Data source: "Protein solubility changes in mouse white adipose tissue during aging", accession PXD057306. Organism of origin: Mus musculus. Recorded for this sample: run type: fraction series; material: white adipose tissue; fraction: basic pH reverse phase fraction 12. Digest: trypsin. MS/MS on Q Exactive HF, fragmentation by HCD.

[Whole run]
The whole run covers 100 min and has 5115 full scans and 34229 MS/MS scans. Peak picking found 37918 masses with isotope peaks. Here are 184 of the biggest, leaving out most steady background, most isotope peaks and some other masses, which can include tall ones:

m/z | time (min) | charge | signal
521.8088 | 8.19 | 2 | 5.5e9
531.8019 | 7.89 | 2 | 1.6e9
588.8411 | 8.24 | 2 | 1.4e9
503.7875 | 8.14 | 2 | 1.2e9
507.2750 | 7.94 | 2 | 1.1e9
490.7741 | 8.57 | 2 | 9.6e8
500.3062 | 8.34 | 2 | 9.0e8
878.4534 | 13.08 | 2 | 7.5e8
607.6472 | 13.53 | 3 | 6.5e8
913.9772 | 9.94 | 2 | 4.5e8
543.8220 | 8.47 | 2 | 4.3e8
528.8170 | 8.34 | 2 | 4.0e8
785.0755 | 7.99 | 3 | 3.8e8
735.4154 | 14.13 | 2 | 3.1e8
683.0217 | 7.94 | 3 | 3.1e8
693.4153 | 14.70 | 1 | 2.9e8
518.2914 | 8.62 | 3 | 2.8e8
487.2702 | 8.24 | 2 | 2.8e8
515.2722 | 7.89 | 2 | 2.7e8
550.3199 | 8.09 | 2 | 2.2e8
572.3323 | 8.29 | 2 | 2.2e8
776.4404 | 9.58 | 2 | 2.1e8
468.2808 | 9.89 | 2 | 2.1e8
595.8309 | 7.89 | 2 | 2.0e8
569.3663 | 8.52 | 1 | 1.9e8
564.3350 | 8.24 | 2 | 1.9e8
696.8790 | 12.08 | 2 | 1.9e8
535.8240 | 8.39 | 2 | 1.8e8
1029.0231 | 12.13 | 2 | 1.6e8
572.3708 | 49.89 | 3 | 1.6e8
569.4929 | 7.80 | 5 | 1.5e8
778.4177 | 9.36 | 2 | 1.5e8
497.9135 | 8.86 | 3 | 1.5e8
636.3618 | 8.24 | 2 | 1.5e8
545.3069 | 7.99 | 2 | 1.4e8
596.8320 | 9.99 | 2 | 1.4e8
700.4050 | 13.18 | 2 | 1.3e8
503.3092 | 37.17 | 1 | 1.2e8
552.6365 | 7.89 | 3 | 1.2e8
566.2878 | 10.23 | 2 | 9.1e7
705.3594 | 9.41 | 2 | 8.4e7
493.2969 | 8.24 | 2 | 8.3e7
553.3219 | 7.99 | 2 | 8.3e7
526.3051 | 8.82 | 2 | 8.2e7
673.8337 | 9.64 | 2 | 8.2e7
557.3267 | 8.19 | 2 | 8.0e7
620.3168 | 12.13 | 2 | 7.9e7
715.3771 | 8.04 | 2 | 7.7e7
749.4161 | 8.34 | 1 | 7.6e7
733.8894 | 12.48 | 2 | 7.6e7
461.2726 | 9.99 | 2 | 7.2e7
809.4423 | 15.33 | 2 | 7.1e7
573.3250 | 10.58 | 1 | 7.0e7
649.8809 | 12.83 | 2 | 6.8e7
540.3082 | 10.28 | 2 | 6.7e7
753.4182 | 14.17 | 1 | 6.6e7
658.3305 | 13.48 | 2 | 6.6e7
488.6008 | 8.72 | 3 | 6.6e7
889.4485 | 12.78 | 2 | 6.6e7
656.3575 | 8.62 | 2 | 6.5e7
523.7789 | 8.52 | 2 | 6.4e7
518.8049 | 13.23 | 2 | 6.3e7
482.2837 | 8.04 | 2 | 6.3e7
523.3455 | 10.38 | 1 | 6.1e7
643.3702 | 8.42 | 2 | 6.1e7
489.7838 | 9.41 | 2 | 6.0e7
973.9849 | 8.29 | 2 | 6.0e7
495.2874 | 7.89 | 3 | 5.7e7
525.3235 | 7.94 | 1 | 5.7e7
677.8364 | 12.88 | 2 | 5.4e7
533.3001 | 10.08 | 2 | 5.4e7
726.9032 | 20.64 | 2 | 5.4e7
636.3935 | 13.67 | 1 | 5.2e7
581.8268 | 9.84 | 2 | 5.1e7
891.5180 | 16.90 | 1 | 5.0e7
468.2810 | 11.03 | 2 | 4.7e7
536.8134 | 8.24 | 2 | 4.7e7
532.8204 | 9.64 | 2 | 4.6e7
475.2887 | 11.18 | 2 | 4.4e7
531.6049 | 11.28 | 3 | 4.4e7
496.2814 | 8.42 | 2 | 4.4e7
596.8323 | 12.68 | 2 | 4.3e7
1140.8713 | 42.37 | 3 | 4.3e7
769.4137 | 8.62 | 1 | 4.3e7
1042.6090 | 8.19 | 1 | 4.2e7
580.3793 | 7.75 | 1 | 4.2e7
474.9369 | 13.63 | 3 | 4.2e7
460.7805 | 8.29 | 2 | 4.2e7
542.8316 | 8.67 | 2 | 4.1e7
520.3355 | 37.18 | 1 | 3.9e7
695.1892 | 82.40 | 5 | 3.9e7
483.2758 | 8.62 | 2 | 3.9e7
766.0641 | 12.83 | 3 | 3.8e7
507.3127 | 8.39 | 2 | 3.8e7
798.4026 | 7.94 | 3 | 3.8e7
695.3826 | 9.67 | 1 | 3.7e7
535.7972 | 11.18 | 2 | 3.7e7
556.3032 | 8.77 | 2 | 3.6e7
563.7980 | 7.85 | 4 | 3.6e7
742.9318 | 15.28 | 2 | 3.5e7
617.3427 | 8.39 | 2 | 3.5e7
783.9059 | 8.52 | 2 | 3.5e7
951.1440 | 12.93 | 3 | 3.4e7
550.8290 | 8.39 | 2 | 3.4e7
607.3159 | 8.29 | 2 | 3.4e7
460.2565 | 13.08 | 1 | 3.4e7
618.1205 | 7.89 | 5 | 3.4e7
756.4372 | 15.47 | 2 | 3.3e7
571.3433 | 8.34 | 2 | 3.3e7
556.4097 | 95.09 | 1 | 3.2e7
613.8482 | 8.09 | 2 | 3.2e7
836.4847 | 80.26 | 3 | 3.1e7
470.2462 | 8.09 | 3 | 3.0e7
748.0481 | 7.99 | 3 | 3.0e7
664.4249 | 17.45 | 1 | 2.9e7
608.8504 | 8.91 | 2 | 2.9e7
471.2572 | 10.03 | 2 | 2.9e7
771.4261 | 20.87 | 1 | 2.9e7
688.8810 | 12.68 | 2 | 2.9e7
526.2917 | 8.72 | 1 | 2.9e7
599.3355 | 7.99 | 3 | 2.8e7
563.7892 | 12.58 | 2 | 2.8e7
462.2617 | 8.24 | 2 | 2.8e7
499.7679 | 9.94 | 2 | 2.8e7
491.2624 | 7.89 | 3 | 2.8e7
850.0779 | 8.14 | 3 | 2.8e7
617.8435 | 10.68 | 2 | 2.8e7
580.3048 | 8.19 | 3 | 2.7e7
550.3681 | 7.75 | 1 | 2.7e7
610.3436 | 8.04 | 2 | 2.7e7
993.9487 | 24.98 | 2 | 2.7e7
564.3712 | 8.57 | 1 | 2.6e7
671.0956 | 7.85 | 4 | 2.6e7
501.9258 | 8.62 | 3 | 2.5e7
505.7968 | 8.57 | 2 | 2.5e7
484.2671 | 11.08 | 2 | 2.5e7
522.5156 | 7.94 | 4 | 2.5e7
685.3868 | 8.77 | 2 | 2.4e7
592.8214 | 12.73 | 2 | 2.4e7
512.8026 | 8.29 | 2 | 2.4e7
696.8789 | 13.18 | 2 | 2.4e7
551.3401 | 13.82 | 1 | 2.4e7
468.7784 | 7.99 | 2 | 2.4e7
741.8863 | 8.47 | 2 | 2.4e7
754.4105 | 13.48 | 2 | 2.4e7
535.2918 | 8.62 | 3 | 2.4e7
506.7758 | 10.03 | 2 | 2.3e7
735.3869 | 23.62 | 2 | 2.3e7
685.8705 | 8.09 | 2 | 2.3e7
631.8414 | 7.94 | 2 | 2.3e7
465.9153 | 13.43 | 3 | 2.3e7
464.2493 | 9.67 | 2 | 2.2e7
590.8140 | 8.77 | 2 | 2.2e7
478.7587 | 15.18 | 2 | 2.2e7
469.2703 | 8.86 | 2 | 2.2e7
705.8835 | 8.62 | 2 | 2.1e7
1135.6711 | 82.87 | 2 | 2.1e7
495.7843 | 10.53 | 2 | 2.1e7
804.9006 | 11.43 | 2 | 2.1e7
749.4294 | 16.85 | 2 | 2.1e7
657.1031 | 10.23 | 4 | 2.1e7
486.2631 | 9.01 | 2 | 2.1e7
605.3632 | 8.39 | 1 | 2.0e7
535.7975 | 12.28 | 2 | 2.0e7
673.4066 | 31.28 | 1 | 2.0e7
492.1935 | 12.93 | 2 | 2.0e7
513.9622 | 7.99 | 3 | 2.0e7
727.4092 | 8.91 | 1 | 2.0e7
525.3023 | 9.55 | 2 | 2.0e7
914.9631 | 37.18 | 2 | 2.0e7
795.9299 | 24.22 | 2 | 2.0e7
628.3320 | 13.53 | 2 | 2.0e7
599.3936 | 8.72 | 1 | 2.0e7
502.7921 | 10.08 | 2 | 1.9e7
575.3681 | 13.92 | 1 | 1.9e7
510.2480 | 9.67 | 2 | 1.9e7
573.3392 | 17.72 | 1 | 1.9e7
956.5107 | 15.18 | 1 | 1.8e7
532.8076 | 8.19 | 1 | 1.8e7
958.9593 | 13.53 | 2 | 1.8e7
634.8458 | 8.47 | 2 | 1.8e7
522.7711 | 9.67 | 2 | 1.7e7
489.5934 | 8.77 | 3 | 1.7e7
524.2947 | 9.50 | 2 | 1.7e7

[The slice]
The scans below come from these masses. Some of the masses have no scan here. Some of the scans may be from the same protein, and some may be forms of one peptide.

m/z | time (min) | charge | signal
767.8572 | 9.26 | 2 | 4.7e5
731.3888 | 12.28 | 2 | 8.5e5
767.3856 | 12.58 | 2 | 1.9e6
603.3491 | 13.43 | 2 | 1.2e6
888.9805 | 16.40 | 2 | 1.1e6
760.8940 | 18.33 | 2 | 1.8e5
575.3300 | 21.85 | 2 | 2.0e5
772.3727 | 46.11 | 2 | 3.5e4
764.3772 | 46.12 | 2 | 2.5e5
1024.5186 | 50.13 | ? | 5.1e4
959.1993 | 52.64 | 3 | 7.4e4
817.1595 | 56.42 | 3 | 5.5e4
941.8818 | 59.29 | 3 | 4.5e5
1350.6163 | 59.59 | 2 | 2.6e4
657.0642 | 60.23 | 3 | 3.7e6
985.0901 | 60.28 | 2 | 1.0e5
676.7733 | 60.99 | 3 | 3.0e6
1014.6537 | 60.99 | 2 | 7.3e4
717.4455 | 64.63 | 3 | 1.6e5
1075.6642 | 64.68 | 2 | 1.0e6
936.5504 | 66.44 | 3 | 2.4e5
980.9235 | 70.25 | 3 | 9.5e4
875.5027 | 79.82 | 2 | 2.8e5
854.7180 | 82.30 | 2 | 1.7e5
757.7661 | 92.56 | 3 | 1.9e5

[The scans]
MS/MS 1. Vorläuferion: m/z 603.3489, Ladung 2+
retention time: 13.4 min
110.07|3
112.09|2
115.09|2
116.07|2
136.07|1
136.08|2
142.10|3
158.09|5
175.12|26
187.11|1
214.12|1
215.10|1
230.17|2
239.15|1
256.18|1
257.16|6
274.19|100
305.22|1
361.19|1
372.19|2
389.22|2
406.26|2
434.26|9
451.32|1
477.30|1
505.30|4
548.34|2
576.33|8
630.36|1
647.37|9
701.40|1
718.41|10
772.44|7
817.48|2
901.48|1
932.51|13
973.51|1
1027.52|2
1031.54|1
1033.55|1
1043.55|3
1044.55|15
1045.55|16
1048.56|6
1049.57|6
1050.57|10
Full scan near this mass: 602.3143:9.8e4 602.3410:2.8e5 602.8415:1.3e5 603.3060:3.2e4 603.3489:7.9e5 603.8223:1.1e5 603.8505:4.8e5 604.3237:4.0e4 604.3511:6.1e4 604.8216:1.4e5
ID: [+304.2071]-EAAAAVDVR
Estimated probability: 99%
From: Disco-interacting protein 2 homolog A (Dip2a, Q8BWT5)
Fragment assignments: {"y1+": 175.12, "y2+": 274.19, "y3+": 389.22, "y6+": 630.36, "y7+": 701.40, "y8+": 772.44, "b1+": 434.26, "b2+": 505.30, "b3+": 576.33, "b4+": 647.37, "b5+": 718.41, "b6+": 817.48, "b7+": 932.51, "y1-NH3+": 158.09, "y2-H2O+": 256.18, "y2-NH3+": 257.16, "y3-NH3+": 372.19, "a1+": 406.26, "a2+": 477.30, "a3+": 548.34, "internal VD-CO": 187.11, "internal AAA": 214.12, "internal VD": 215.10, "R-NH3 immonium": 112.09, "cleaved tag": 305.22}

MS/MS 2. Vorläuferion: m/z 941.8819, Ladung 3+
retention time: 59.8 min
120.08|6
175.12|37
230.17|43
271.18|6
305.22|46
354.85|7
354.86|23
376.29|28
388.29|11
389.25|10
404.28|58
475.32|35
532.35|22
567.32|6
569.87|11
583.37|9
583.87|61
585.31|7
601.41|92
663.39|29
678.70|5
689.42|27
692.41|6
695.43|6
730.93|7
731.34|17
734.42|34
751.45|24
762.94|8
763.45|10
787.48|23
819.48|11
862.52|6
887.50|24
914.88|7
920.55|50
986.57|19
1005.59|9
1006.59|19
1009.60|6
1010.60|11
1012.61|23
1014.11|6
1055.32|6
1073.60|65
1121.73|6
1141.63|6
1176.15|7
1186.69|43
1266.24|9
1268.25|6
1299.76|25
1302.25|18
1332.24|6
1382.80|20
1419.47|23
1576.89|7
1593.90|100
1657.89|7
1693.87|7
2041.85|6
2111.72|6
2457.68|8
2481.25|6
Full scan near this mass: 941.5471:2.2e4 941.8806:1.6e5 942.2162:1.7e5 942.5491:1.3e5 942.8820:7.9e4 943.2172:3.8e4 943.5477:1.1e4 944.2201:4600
ID: [+304.2071]-VAGMAK[+304.2071]PNM[+15.9949]IISVNGDLVTIR
Estimated probability: 99%
From: Fatty acid-binding protein, adipocyte (Fabp4, P04117)
Fragment assignments: {"y1+": 175.12, "y3+": 389.25, "y5+": 601.41, "y8+": 887.50, "y9+": 986.57, "y10+": 1073.60, "y11+": 1186.69, "y12+": 1299.76, "y15+": 1657.89, "b1+": 404.28, "b2+": 475.32, "b3+": 532.35, "b4+": 663.39, "b5+": 734.42, "b6++": 583.87, "b8++": 689.42, "b9++": 762.94, "b10++": 819.48, "y2-NH3+": 271.18, "y13-CH4SO+": 1382.80, "y15-CH4SO+": 1593.90, "a1+": 376.29, "precursor-CH4SO+++": 920.55, "internal PNM[+15.9949]II": 585.31, "internal GMAK[+304.2071]": 692.41, "cleaved tag": 305.22}

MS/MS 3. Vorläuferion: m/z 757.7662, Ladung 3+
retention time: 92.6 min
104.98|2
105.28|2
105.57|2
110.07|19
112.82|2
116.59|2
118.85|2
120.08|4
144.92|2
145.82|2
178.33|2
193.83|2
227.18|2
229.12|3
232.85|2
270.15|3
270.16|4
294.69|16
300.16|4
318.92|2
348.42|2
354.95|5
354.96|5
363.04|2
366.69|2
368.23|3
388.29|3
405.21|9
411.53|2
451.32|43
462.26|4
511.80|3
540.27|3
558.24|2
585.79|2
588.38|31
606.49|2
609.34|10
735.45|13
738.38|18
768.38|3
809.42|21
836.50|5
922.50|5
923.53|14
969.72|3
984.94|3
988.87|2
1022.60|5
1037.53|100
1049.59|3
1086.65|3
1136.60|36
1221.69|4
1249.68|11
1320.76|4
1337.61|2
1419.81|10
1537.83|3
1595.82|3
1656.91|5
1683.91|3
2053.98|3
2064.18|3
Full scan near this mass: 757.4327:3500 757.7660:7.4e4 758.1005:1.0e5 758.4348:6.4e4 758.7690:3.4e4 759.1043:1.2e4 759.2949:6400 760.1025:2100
ID: [+42.0106]-ARPLEEALDVIVSTFHK[+304.2071]
Estimated probability: 99%
From: Protein S100-A4 (S100a4, P07091)
Fragment assignments: {"y1+": 451.32, "y2+": 588.38, "y2++": 294.69, "y3+": 735.45, "y3++": 368.23, "y4+": 836.50, "y5+": 923.53, "y6+": 1022.60, "y6++": 511.80, "b2+": 270.16, "b5+": 609.34, "b6+": 738.38, "b7+": 809.42, "b7++": 405.21, "b8+": 922.50, "b9+": 1037.53, "b10+": 1136.60, "b11+": 1249.68, "b15+": 1683.91, "a11+": 1221.69, "internal LD": 229.12, "internal ALD": 300.16, "internal PLEEA": 540.27, "H immonium": 110.07, "F immonium": 120.08}

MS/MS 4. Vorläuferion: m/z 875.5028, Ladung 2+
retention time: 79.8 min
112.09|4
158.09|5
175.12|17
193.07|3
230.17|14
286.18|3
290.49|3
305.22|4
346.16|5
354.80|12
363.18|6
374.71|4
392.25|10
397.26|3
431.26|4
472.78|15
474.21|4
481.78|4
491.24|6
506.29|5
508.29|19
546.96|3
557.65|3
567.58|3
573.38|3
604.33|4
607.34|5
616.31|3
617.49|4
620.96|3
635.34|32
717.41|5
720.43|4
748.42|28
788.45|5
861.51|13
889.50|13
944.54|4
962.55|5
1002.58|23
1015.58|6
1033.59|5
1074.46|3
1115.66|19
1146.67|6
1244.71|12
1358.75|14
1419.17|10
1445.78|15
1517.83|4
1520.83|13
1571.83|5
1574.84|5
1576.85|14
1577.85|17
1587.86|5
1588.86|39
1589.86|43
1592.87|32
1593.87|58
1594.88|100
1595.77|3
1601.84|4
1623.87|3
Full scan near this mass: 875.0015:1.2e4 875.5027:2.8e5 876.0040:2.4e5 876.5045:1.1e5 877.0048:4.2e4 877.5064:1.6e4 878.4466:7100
ID: [+304.2071]-SNEILTAIIQGMR
Estimated probability: 99%
From: Importin subunit beta-1 (Kpnb1, P70168)
Fragment assignments: {"y1+": 175.12, "y3+": 363.18, "y4+": 491.24, "y5+": 604.33, "y6+": 717.41, "y7+": 788.45, "y8+": 889.50, "y9+": 1002.58, "y10+": 1115.66, "y11+": 1244.71, "y12+": 1358.75, "b1+": 392.25, "b2+": 506.29, "b3+": 635.34, "b4+": 748.42, "b5+": 861.51, "b6+": 962.55, "b7+": 1033.59, "b8+": 1146.67, "y1-NH3+": 158.09, "y3-NH3+": 346.16, "y4-NH3+": 474.21, "b6-H2O+": 944.54, "b7-H2O+": 1015.58, "a3+": 607.34, "a4+": 720.43, "internal LTA": 286.18, "R-NH3 immonium": 112.09, "cleaved tag": 305.22}

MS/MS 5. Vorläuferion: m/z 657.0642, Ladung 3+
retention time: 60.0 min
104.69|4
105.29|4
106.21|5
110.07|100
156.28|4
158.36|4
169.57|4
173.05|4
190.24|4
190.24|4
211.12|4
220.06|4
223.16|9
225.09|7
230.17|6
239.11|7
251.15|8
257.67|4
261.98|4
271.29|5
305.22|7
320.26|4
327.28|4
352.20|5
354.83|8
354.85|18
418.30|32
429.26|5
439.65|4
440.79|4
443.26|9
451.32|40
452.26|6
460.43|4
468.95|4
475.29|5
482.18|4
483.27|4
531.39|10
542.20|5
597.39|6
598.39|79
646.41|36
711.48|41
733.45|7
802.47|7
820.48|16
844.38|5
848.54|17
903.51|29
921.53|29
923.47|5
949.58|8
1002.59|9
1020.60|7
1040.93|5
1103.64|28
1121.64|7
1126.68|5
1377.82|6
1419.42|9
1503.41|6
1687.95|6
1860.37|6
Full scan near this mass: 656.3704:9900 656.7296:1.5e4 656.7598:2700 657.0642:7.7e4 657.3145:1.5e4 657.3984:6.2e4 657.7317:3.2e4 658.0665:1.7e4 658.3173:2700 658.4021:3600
ID: [+304.2071]-LLDSSTVTHLFK[+304.2071]
Estimated probability: 99%
From: Proteasome subunit alpha type-6 (Psma6, Q9QUM9)
Fragment assignments: {"y1+": 451.32, "y2+": 598.39, "y3+": 711.48, "y4+": 848.54, "y5+": 949.58, "y5++": 475.29, "b1+": 418.30, "b2+": 531.39, "b3+": 646.41, "b4+": 733.45, "b5+": 820.48, "b6+": 921.53, "b7+": 1020.60, "b8+": 1121.64, "b5-H2O+": 802.47, "b6-H2O+": 903.51, "b7-H2O+": 1002.59, "b8-H2O+": 1103.64, "internal TH-CO": 211.12, "internal HL-CO": 223.16, "internal TH": 239.11, "internal HL": 251.15, "internal THL": 352.20, "H immonium": 110.07, "cleaved tag": 305.22}

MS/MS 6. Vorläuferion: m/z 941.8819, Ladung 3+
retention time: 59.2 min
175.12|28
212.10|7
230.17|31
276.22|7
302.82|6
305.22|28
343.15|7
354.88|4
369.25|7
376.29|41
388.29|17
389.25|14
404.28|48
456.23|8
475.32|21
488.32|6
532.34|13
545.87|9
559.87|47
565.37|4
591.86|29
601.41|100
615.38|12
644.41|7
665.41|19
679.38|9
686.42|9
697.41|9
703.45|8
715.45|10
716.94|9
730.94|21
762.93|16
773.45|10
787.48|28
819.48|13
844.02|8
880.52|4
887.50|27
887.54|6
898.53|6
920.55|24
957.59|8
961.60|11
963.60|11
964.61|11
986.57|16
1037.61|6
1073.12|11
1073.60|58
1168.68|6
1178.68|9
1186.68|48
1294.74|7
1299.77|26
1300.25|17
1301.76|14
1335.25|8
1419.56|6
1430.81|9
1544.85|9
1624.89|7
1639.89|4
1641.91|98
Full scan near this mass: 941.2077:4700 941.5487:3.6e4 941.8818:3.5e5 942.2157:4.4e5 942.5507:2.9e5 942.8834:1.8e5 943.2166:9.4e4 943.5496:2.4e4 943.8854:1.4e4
The same precursor as scan 2. A modification may sit on another residue here, which would move the fragments between the two sites. The peaks in common include that scan's y1+, y3+, y5+, y8+, y9+, y10+, y11+ and y12+.
ID: [+304.2071]-VAGM[+15.9949]AK[+304.2071]PNMIISVNGDLVTIR
Estimated probability: 99%
From: Fatty acid-binding protein, adipocyte (Fabp4, P04117)
Fragment assignments: {"y1+": 175.12, "y3+": 389.25, "y4+": 488.32, "y5+": 601.41, "y7+": 773.45, "y8+": 887.50, "y9+": 986.57, "y10+": 1073.60, "y11+": 1186.68, "y12+": 1299.77, "y13+": 1430.81, "y14+": 1544.85, "y15+": 1641.91, "y16++": 1037.61, "y17++": 1073.12, "b1+": 404.28, "b2+": 475.32, "b3+": 532.34, "b4+": 679.38, "b6++": 591.86, "b8++": 697.41, "b9++": 762.93, "b10++": 819.48, "y11-H2O+": 1168.68, "y15-NH3+": 1624.89, "b4-CH4SO+": 615.38, "b5-CH4SO+": 686.42, "a1+": 376.29, "precursor-CH4SO+++": 920.55, "internal PN": 212.10, "internal PNM": 343.15, "internal PNMI": 456.23, "internal K[+304.2071]PN": 644.41, "internal AK[+304.2071]PN": 715.45, "cleaved tag": 305.22}

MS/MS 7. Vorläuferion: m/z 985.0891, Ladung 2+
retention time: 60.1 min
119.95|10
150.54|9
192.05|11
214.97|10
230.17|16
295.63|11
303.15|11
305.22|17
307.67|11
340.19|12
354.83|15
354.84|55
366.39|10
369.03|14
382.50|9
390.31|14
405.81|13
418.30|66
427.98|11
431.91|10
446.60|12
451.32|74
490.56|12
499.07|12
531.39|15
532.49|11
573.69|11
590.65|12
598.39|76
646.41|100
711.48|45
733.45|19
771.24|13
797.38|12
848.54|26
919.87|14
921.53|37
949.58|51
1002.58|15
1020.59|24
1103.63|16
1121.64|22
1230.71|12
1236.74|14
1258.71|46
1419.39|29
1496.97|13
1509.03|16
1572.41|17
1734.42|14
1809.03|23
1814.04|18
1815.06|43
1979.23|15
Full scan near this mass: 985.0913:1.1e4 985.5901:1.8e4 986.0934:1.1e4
Same neutral mass as scan 5, in a different charge state and at about the same time. The peaks in common include scan 5's b6+, b7+, b8+, y1+, y2+, y3+, y4+ and y5+.
ID: [+304.2071]-LLDSSTVTHLFK[+304.2071]
Estimated probability: 99%
From: Proteasome subunit alpha type-6 (Psma6, Q9QUM9)
Fragment assignments: {"y1+": 451.32, "y2+": 598.39, "y3+": 711.48, "y4+": 848.54, "y5+": 949.58, "y8+": 1236.74, "b1+": 418.30, "b2+": 531.39, "b3+": 646.41, "b4+": 733.45, "b6+": 921.53, "b7+": 1020.59, "b8+": 1121.64, "b9+": 1258.71, "b7-H2O+": 1002.58, "b8-H2O+": 1103.63, "a1+": 390.31, "a9+": 1230.71, "cleaved tag": 305.22}

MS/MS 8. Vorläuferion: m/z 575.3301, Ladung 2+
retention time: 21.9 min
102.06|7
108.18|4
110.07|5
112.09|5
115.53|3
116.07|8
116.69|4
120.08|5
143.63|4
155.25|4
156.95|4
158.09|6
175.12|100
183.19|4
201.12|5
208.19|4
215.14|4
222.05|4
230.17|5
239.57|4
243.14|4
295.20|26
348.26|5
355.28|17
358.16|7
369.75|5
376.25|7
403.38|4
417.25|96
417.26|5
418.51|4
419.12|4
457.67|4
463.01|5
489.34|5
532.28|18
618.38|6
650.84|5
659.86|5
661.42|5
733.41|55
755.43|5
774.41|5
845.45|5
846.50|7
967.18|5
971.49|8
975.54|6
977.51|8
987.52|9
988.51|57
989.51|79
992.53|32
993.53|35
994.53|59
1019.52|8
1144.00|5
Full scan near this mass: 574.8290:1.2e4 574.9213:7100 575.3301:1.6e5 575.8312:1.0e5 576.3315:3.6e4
ID: [+304.2071]-ALEDLER
Estimated probability: 90%
Alternatives: [+304.2071]-ALEDIER [5%]
Leucine and isoleucine cannot be told apart here.
From: Kinesin light chain 4 (Klc4, Q9DBS5) (or a close relative)
Fragment assignments under the best match: {"y1+": 175.12, "y3+": 417.25, "y4+": 532.28, "y6+": 774.41, "b1+": 376.25, "b2+": 489.34, "b3+": 618.38, "b4+": 733.41, "b5+": 846.50, "b6+": 975.54, "y1-NH3+": 158.09, "a1+": 348.26, "internal LED": 358.16, "E immonium": 102.06, "R-NH3 immonium": 112.09}

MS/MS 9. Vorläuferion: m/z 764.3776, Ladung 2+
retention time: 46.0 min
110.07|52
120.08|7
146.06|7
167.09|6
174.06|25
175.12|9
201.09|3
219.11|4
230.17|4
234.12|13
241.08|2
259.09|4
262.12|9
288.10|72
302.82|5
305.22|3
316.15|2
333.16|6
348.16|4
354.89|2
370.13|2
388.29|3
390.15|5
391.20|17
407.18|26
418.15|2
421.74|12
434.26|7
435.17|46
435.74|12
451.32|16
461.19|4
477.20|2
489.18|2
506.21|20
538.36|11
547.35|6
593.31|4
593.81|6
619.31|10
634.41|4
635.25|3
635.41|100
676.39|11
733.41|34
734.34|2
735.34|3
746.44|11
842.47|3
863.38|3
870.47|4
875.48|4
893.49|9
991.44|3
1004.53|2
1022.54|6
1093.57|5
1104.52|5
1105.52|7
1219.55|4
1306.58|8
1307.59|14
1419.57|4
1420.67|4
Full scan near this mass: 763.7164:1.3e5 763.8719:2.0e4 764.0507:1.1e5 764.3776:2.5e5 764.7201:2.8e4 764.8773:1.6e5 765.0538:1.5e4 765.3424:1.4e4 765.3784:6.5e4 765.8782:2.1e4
ID: [+42.0106]-MNFAEEEPSK[+304.2071]
Estimated probability: 99%
From: Glutamyl aminopeptidase (Enpep, P16406)
Fragment assignments: {"y1+": 451.32, "y2+": 538.36, "y3+": 635.41, "y5+": 893.49, "y6+": 1022.54, "y7+": 1093.57, "b1+": 174.06, "b2+": 288.10, "b3+": 435.17, "b4+": 506.21, "b5+": 635.25, "y4-H2O+": 746.44, "y5-H2O+": 875.48, "y6-H2O+": 1004.53, "b3-NH3+": 418.15, "b4-NH3+": 489.18, "a1+": 146.06, "a3+": 407.18, "internal AE": 201.09, "internal FA": 219.11, "internal NF-CO": 234.12, "internal EE-H2O": 241.08, "internal EE": 259.09, "internal NF": 262.12, "internal NFA": 333.16, "internal FAE": 348.16, "internal FAEE": 477.20, "F immonium": 120.08, "cleaved tag": 305.22}
Another precursor seems to contribute: [+304.2071]-ELEGHISDLQEDLDSER (3+), giving y1+ 175.12, y3+ 391.20, b2+ 547.35, y5+ 619.31, b3+ 676.39, b4+ 733.41, y6+ 734.34, y7+ 863.38, b5+ 870.47, y8+ 991.44, y9+ 1104.52, y10+ 1219.55, y11+ 1306.58

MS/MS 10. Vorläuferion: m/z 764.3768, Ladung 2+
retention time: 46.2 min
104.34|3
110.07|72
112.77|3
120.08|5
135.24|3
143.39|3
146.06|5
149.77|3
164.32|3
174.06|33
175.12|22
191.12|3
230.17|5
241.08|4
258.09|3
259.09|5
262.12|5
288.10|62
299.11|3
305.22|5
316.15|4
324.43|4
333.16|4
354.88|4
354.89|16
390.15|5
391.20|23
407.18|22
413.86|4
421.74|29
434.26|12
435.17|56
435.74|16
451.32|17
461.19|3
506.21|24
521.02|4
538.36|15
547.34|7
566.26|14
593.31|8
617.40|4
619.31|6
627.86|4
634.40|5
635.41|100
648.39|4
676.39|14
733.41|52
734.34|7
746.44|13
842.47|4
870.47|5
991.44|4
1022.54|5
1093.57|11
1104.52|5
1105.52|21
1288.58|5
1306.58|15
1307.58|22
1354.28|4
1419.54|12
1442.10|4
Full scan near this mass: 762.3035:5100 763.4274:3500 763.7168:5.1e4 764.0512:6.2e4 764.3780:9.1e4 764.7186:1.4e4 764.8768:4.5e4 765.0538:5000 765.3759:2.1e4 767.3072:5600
Same precursor as scan 9 and at about the same time. Shared peaks include that scan's b2+, b3+, b4+, y1+, y2+, y3+, y6+ and y7+.
ID: [+42.0106]-MNFAEEEPSK[+304.2071]
Estimated probability: 99%
From: Glutamyl aminopeptidase (Enpep, P16406)
Fragment assignments: {"y1+": 451.32, "y2+": 538.36, "y3+": 635.41, "y6+": 1022.54, "y7+": 1093.57, "b1+": 174.06, "b2+": 288.10, "b3+": 435.17, "b4+": 506.21, "y3-H2O+": 617.40, "y4-H2O+": 746.44, "a1+": 146.06, "a3+": 407.18, "internal EE-H2O": 241.08, "internal EE": 259.09, "internal NF": 262.12, "internal NFA": 333.16, "F immonium": 120.08, "cleaved tag": 305.22}
Another precursor seems to contribute: [+304.2071]-ELEGHISDLQEDLDSER (3+), giving y1+ 175.12, y3+ 391.20, b2+ 547.34, y5+ 619.31, b3+ 676.39, b4+ 733.41, y6+ 734.34, b5+ 870.47, y8+ 991.44, y9+ 1104.52, y11+ 1306.58

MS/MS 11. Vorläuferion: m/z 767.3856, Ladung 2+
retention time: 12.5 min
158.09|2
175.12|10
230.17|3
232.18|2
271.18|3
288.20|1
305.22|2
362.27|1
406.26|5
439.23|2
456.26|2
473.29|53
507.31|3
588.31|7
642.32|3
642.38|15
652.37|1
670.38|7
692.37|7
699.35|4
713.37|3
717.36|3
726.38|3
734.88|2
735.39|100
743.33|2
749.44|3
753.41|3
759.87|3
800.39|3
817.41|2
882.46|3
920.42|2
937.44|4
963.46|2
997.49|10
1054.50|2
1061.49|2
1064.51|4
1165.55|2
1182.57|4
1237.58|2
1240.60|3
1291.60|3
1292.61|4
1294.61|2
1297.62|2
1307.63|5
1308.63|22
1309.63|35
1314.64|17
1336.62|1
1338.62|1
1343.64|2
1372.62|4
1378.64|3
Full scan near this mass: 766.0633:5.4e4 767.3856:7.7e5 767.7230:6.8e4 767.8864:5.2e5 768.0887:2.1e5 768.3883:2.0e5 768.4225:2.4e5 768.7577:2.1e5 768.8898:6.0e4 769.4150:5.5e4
ID: [+304.2071]-TTYM[+15.9949]EDGQIR
Estimated probability: 99%
From: Glutamyl aminopeptidase (Enpep, P16406)
Fragment assignments: {"y1+": 175.12, "y2+": 288.20, "y4+": 473.29, "y5+": 588.31, "y6+": 717.36, "b1+": 406.26, "b2+": 507.31, "b3+": 670.38, "b4+": 817.41, "b6+": 1061.49, "y1-NH3+": 158.09, "y2-NH3+": 271.18, "y4-NH3+": 456.26, "y6-H2O+": 699.35, "y7-CH4SO+": 800.39, "y8-CH4SO+": 963.46, "y9-CH4SO+": 1064.51, "b3-H2O+": 652.37, "b4-CH4SO+": 753.41, "b5-CH4SO+": 882.46, "b6-CH4SO+": 997.49, "b7-CH4SO+": 1054.50, "b8-CH4SO+": 1182.57, "a3+": 642.38, "precursor-CH4SO++": 735.39, "cleaved tag": 305.22}

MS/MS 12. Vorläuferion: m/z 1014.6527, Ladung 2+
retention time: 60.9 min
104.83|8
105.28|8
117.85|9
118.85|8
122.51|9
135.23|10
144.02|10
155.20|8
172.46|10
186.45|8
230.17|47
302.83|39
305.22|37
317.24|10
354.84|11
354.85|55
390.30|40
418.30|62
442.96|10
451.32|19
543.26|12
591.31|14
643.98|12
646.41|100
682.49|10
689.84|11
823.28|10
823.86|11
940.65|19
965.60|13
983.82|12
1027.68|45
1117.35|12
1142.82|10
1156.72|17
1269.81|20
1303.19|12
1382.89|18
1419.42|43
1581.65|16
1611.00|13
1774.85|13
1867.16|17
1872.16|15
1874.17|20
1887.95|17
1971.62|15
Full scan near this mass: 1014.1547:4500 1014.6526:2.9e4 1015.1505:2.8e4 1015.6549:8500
ID: [+304.2071]-ILDLIESGK[+304.2071]K[+304.2071]
Estimated probability: 99%
From: Aldehyde dehydrogenase 1A1 (Aldh1a1, P24549)
Fragment assignments: {"y1+": 451.32, "y3+": 940.65, "y4+": 1027.68, "y5+": 1156.72, "y6+": 1269.81, "y7+": 1382.89, "y9+": 1611.00, "b1+": 418.30, "b3+": 646.41, "a1+": 390.30, "cleaved tag": 305.22}

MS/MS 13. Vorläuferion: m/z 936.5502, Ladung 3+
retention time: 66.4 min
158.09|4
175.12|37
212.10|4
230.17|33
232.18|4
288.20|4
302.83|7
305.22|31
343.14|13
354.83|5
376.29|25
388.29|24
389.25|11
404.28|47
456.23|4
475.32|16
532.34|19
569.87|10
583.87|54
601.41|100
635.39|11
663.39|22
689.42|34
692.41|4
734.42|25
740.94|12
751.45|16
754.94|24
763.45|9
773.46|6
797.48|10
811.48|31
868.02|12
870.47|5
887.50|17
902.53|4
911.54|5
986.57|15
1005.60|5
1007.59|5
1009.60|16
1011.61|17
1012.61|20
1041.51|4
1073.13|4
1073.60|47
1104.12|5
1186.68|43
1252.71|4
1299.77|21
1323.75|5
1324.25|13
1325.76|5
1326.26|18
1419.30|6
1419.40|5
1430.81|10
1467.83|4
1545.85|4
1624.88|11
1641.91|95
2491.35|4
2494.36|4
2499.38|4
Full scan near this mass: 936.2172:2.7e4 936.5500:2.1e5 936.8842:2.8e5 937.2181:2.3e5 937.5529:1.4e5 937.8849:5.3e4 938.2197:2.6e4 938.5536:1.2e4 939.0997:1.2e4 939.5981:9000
Relative to scan 2, this peptide measures about 16.00 Da lighter. The peaks in common include scan 2's y1+, y3+, y5+, y8+, y9+, y10+, y11+ and y12+. Shifted by that mass, divided by the ion's charge: scan 2's b9++ to 754.94, b10++ to 811.48, y15+ to 1641.91.
ID: [+304.2071]-VAGMAK[+304.2071]PNMIISVNGDLVTIR
Estimated probability: 99%
From: Fatty acid-binding protein, adipocyte (Fabp4, P04117)
Fragment assignments: {"y1+": 175.12, "y2+": 288.20, "y3+": 389.25, "y5+": 601.41, "y7+": 773.46, "y8+": 887.50, "y9+": 986.57, "y10+": 1073.60, "y11+": 1186.68, "y12+": 1299.77, "y13+": 1430.81, "y15+": 1641.91, "y17++": 1073.13, "b1+": 404.28, "b2+": 475.32, "b3+": 532.34, "b4+": 663.39, "b5+": 734.42, "b6++": 583.87, "b8++": 689.42, "b9++": 754.94, "b10++": 811.48, "b11++": 868.02, "b12++": 911.54, "b16++": 1104.12, "y1-NH3+": 158.09, "y8-NH3+": 870.47, "y15-NH3+": 1624.88, "b12-H2O++": 902.53, "a1+": 376.29, "a4+": 635.39, "internal PN": 212.10, "internal PNM": 343.14, "internal PNMI": 456.23, "internal GMAK[+304.2071]": 692.41, "cleaved tag": 305.22}

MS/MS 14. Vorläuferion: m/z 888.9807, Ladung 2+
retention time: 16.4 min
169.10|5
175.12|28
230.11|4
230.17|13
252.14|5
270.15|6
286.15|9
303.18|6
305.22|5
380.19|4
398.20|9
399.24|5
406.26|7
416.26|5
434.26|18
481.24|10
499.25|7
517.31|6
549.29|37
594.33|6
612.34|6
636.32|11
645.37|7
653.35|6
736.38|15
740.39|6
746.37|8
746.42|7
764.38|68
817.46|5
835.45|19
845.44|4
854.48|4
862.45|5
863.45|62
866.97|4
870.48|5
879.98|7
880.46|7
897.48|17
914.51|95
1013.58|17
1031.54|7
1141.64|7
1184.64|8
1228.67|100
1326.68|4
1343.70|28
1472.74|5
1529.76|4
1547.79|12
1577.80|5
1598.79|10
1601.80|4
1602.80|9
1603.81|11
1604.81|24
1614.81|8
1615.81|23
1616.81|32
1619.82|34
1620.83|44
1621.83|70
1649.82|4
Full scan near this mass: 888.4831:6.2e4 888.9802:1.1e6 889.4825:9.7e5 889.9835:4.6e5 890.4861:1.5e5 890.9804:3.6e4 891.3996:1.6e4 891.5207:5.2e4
ID: [+304.2071]-EDSQVPATQTLQR
Estimated probability: 99%
From: A-kinase anchor protein 12 (Akap12, Q9WTQ5)
Fragment assignments: {"y1+": 175.12, "y2+": 303.18, "y3+": 416.26, "y4+": 517.31, "y5+": 645.37, "y6+": 746.42, "y7+": 817.46, "y8+": 914.51, "y9+": 1013.58, "y10+": 1141.64, "y11+": 1228.67, "y12+": 1343.70, "b1+": 434.26, "b2+": 549.29, "b3+": 636.32, "b4+": 764.38, "b5+": 863.45, "b7+": 1031.54, "y2-NH3+": 286.15, "y3-NH3+": 399.24, "y8-NH3+": 897.48, "y12-NH3+": 1326.68, "b4-H2O+": 746.37, "b5-H2O+": 845.44, "a1+": 406.26, "a4+": 736.38, "a5+": 835.45, "precursor-H2O++": 879.98, "precursor-NH3++": 880.46, "internal PA": 169.10, "internal TQ": 230.11, "internal PAT-H2O": 252.14, "internal PAT": 270.15, "internal PATQ": 398.20, "internal PATQT": 499.25, "internal PATQTL": 612.34, "cleaved tag": 305.22}

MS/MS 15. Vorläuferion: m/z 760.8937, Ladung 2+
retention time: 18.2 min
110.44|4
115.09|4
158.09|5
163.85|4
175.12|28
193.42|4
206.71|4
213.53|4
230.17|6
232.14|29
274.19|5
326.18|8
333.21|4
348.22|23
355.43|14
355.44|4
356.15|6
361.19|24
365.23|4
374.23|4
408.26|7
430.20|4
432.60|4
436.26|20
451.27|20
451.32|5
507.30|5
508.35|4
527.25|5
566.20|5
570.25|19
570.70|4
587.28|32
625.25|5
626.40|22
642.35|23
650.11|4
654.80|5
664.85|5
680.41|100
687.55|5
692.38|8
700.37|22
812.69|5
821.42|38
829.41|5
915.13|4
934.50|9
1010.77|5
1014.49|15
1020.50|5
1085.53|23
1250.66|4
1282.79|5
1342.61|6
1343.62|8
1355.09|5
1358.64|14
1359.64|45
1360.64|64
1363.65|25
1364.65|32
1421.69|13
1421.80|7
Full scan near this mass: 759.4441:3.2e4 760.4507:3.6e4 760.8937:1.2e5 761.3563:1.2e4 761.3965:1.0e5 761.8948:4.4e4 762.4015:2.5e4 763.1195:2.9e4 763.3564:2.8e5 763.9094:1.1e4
ID: [+304.2071]-MAGQEIPEEGR
Estimated probability: 99%
From: WW domain-binding protein 11 (Wbp11, Q923D5)
Fragment assignments: {"y1+": 175.12, "y2+": 232.14, "y3+": 361.19, "y5+": 587.28, "y6+": 700.37, "y7+": 829.41, "y9+": 1014.49, "y10+": 1085.53, "b1+": 436.26, "b2+": 507.30, "b4+": 692.38, "b5+": 821.42, "b6+": 934.50, "y1-NH3+": 158.09, "y5-NH3+": 570.25, "a1+": 408.26, "internal PEE": 356.15}

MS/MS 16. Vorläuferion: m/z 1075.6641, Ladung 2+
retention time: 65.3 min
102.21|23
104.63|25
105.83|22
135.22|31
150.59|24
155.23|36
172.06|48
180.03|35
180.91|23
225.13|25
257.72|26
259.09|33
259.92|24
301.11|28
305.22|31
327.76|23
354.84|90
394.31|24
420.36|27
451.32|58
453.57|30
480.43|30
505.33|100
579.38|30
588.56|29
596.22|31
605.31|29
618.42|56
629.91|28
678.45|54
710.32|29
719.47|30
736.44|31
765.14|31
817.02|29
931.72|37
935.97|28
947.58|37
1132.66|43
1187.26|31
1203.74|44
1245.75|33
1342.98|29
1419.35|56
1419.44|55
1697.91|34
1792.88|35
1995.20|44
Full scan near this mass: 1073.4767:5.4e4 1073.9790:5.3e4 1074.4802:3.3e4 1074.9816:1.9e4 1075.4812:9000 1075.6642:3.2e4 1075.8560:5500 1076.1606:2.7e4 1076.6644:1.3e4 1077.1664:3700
ID: [+304.2071]-SIITLDGGALVQVQK[+304.2071]
Estimated probability: 99%
From: Fatty acid-binding protein, adipocyte (Fabp4, P04117)
Fragment assignments: {"y1+": 451.32, "y2+": 579.38, "y3+": 678.45, "y9+": 1203.74, "b2+": 505.33, "b3+": 618.42, "b4+": 719.47, "b6+": 947.58, "b9+": 1132.66, "b10+": 1245.75, "cleaved tag": 305.22}

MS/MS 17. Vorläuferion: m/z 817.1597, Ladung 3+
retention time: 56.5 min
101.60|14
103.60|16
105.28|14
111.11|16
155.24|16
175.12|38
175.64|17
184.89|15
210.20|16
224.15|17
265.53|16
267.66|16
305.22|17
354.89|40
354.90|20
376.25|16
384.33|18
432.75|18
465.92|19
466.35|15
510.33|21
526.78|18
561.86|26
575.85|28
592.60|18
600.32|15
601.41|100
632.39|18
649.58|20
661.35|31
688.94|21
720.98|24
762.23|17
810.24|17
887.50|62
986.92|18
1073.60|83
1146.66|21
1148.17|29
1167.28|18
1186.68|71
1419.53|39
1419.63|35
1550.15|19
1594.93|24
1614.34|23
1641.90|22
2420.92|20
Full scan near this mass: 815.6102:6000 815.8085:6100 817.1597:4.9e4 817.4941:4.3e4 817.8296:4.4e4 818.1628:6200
Compared with scan 13, this peptide measures about 358.17 Da lighter. Recurring here: scan 13's y1+, y5+, y8+, y10+, y11+ and y15+. Shifted by that mass, divided by the ion's charge: that scan's b5+ to 376.25 (b1+ here), b8++ to 510.33 (b4++ here), b9++ to 575.85 (b5++ here), b10++ to 632.39 (b6++ here), b11++ to 688.94 (b7++ here).
ID: [+304.2071]-AK[+304.2071]PNMIISVNGDLVTIR
Estimated probability: 99%
From: Fatty acid-binding protein, adipocyte (Fabp4, P04117)
Fragment assignments: {"y1+": 175.12, "y5+": 601.41, "y8+": 887.50, "y10+": 1073.60, "y11+": 1186.68, "y15+": 1641.90, "b1+": 376.25, "b4++": 510.33, "b5++": 575.85, "b6++": 632.39, "b7++": 688.94, "cleaved tag": 305.22}

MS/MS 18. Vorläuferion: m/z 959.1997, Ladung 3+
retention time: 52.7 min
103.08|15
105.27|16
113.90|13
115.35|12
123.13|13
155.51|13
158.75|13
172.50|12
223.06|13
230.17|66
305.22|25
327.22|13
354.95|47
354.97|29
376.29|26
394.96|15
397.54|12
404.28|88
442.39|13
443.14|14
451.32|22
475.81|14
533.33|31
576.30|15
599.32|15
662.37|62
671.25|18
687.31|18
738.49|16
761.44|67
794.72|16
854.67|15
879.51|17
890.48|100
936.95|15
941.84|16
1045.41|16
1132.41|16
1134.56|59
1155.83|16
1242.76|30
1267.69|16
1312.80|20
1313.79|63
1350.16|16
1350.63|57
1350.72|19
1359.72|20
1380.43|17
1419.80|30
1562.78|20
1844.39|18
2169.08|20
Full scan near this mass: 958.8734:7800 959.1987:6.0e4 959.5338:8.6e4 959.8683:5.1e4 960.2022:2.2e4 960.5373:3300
ID: [+304.2071]-VEEVEEDSEVLATEK[+304.2071]EK[+304.2071]
Estimated probability: 99%
From: A-kinase anchor protein 12 (Akap12, Q9WTQ5)
Fragment assignments: {"y1+": 451.32, "y5+": 1242.76, "y6+": 1313.79, "b1+": 404.28, "b2+": 533.33, "b3+": 662.37, "b4+": 761.44, "b5+": 890.48, "b7+": 1134.56, "b9+": 1350.63, "b11+": 1562.78, "a1+": 376.29, "cleaved tag": 305.22}

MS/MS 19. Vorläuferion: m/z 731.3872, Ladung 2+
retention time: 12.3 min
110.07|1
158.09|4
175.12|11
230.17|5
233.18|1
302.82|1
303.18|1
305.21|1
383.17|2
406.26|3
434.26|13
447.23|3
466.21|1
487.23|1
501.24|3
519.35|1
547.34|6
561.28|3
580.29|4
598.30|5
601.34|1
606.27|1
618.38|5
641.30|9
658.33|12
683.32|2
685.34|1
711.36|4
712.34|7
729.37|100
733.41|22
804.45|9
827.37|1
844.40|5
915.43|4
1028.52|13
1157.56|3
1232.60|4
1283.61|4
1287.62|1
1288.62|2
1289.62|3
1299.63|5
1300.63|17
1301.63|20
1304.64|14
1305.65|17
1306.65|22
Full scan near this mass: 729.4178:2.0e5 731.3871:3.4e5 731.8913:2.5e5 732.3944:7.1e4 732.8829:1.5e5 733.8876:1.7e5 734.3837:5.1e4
ID: [+304.2071]-ELADAPGGGGGTR
Estimated probability: 99%
From: Scaffold attachment factor B2 (Safb2, Q80YR5)
Fragment assignments: {"y1+": 175.12, "y5+": 447.23, "y7+": 561.28, "y8+": 658.33, "y9+": 729.37, "y10+": 844.40, "y11+": 915.43, "y12+": 1028.52, "b1+": 434.26, "b2+": 547.34, "b3+": 618.38, "b4+": 733.41, "b5+": 804.45, "y1-NH3+": 158.09, "y6-NH3+": 487.23, "y8-NH3+": 641.30, "y9-H2O+": 711.36, "y9-NH3+": 712.34, "y10-NH3+": 827.37, "a1+": 406.26, "a2+": 519.35, "internal PGGGGG": 383.17, "cleaved tag": 305.21}

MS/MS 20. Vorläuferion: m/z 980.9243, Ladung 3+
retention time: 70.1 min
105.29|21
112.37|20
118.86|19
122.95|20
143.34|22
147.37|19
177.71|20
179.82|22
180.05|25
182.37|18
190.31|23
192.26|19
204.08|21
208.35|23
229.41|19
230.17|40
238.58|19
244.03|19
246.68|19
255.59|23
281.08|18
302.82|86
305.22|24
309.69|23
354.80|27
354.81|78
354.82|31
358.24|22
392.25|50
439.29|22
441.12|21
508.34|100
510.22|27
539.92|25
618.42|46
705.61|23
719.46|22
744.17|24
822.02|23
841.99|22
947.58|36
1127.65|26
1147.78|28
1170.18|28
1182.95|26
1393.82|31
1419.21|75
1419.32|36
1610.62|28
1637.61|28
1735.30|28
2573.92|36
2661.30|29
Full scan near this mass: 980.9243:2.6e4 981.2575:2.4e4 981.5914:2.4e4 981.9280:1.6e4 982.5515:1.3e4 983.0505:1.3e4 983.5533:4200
Compared with scan 16, the neutral mass is about 790.44 Da heavier. The peaks in common include that scan's b3+, b4+ and b6+.
ID: [+304.2071]-SIITLDGGALVQVQK[+304.2071]WDGK[+304.2071]
Estimated probability: 90%
From: Fatty acid-binding protein, adipocyte (Fabp4, P04117)
Fragment assignments: {"y2+": 508.34, "b1+": 392.25, "b3+": 618.42, "b4+": 719.46, "b6+": 947.58, "cleaved tag": 305.22}

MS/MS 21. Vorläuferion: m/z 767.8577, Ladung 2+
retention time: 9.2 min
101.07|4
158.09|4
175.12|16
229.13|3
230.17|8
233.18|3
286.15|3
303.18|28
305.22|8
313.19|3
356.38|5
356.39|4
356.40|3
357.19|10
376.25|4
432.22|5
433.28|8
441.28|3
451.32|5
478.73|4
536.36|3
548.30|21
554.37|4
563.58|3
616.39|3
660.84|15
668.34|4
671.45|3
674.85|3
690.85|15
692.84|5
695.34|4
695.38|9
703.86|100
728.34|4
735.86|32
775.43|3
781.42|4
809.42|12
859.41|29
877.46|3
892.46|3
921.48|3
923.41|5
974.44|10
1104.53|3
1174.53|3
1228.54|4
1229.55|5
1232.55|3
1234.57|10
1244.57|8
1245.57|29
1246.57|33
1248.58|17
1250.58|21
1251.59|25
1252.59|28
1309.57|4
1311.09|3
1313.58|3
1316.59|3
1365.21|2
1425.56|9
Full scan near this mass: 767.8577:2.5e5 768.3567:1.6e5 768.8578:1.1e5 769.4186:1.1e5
ID: [+304.2071]-QDFNM[+15.9949]M[+15.9949]EQR
Estimated probability: 90%
From: Gamma-adducin (Add3, Q9QYB5)
Fragment assignments: {"y1+": 175.12, "y2+": 303.18, "y3+": 432.22, "b1+": 433.28, "b2+": 548.30, "b3+": 695.38, "b4+": 809.42, "y1-NH3+": 158.09, "y2-NH3+": 286.15, "y7-CH4SO+": 923.41, "b5-CH4SO+": 892.46, "a4+": 781.42, "precursor-CH4SO++": 735.86, "Q immonium": 101.07, "cleaved tag": 305.22}

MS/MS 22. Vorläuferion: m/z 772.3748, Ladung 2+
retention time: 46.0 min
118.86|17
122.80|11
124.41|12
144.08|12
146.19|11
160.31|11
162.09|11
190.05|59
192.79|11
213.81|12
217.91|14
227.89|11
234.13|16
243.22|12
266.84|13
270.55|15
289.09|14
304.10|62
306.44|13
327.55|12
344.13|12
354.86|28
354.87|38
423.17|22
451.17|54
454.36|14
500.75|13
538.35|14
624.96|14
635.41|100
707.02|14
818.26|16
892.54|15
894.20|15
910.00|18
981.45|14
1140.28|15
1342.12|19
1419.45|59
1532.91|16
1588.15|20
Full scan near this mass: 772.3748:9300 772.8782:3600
Against scan 9, this peptide measures about 15.99 Da heavier. Recurring here: that scan's y2+ and y3+. Moved by the same mass: that scan's b1+ to 190.05, b2+ to 304.10, b3+ to 451.17.
ID: [+42.0106]-M[+15.9949]NFAEEEPSK[+304.2071]
Estimated probability: 99%
From: Glutamyl aminopeptidase (Enpep, P16406)
Fragment assignments: {"y2+": 538.35, "y3+": 635.41, "b1+": 190.05, "b2+": 304.10, "b3+": 451.17, "a3+": 423.17}

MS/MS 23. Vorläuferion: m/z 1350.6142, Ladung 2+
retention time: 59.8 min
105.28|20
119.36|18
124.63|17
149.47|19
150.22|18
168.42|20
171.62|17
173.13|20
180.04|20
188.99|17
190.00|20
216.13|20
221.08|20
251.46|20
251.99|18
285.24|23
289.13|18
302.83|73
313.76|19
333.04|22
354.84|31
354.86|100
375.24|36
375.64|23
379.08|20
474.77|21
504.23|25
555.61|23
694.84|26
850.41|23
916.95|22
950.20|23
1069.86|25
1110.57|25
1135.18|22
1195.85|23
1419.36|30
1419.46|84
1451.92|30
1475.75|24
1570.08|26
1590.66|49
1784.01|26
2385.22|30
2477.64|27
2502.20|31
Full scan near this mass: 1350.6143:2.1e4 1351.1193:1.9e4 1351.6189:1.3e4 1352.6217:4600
ID: [+304.2071]-DSLDDLFPNEEEEDSGNDLSR
Estimated probability: 60%
Alternatives: none of these [40%]
From: Kinesin light chain 4 (Klc4, Q9DBS5), if the peptide is right
Fragment assignments: {"y3+": 375.24, "y14+": 1590.66, "b5+": 850.41, "b7+": 1110.57}

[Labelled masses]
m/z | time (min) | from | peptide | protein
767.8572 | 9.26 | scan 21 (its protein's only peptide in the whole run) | [+304.2071]-QDFNM[+15.9949]M[+15.9949]EQR | Add3 (rests on one peptide)
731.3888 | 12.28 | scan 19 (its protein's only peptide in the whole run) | [+304.2071]-ELADAPGGGGGTR | Safb2 (rests on one peptide)
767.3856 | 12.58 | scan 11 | [+304.2071]-TTYM[+15.9949]EDGQIR | Enpep
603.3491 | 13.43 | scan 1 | [+304.2071]-EAAAAVDVR | Dip2a
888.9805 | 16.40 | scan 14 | [+304.2071]-EDSQVPATQTLQR | Akap12
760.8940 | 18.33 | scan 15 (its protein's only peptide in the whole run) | [+304.2071]-MAGQEIPEEGR | Wbp11 (rests on one peptide)
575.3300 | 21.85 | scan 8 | [+304.2071]-ALEDLER | Klc4 (or a close relative)
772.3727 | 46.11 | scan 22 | [+42.0106]-M[+15.9949]NFAEEEPSK[+304.2071] | Enpep
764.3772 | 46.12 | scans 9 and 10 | [+42.0106]-MNFAEEEPSK[+304.2071] | Enpep
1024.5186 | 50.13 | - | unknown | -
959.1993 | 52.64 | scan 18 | [+304.2071]-VEEVEEDSEVLATEK[+304.2071]EK[+304.2071] | Akap12
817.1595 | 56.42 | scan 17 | [+304.2071]-AK[+304.2071]PNMIISVNGDLVTIR | Fabp4
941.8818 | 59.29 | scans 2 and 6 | [+304.2071]-VAGM[+15.9949]AK[+304.2071]PNMIISVNGDLVTIR | Fabp4
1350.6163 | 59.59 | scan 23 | [+304.2071]-DSLDDLFPNEEEEDSGNDLSR (uncertain) | Klc4, if the peptide is right
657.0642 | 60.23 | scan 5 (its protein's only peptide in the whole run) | [+304.2071]-LLDSSTVTHLFK[+304.2071] | Psma6 (rests on one peptide)
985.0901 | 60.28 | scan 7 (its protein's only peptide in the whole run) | [+304.2071]-LLDSSTVTHLFK[+304.2071] | Psma6 (rests on one peptide)
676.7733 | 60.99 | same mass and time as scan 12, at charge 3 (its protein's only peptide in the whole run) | [+304.2071]-ILDLIESGK[+304.2071]K[+304.2071] | Aldh1a1 (rests on one peptide)
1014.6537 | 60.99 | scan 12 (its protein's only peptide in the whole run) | [+304.2071]-ILDLIESGK[+304.2071]K[+304.2071] | Aldh1a1 (rests on one peptide)
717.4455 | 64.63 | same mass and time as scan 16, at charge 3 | [+304.2071]-SIITLDGGALVQVQK[+304.2071] | Fabp4
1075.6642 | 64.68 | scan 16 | [+304.2071]-SIITLDGGALVQVQK[+304.2071] | Fabp4
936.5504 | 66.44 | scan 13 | [+304.2071]-VAGMAK[+304.2071]PNMIISVNGDLVTIR | Fabp4
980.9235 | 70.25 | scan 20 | [+304.2071]-SIITLDGGALVQVQK[+304.2071]WDGK[+304.2071] | Fabp4
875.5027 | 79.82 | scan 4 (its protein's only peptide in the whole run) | [+304.2071]-SNEILTAIIQGMR | Kpnb1 (rests on one peptide)
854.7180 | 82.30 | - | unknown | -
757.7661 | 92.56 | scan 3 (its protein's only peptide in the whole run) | [+42.0106]-ARPLEEALDVIVSTFHK[+304.2071] | S100a4 (rests on one peptide)

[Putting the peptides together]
- Scans 2, 6, 13, 16, 17 and 20: 4 peptides of Fatty acid-binding protein, adipocyte (Fabp4, P04117). These scans cover residues 33-53 and 83-101 of its 132 residues.
- Scans 9, 10, 11 and 22: 2 peptides of Glutamyl aminopeptidase (Enpep, P16406). These scans cover residues 1-10 and 198-207 of its 945 residues.
- Scans 14 and 18: 2 peptides of A-kinase anchor protein 12 (Akap12, Q9WTQ5). These scans cover residues 1031-1043 and 1052-1068 of its 1684 residues.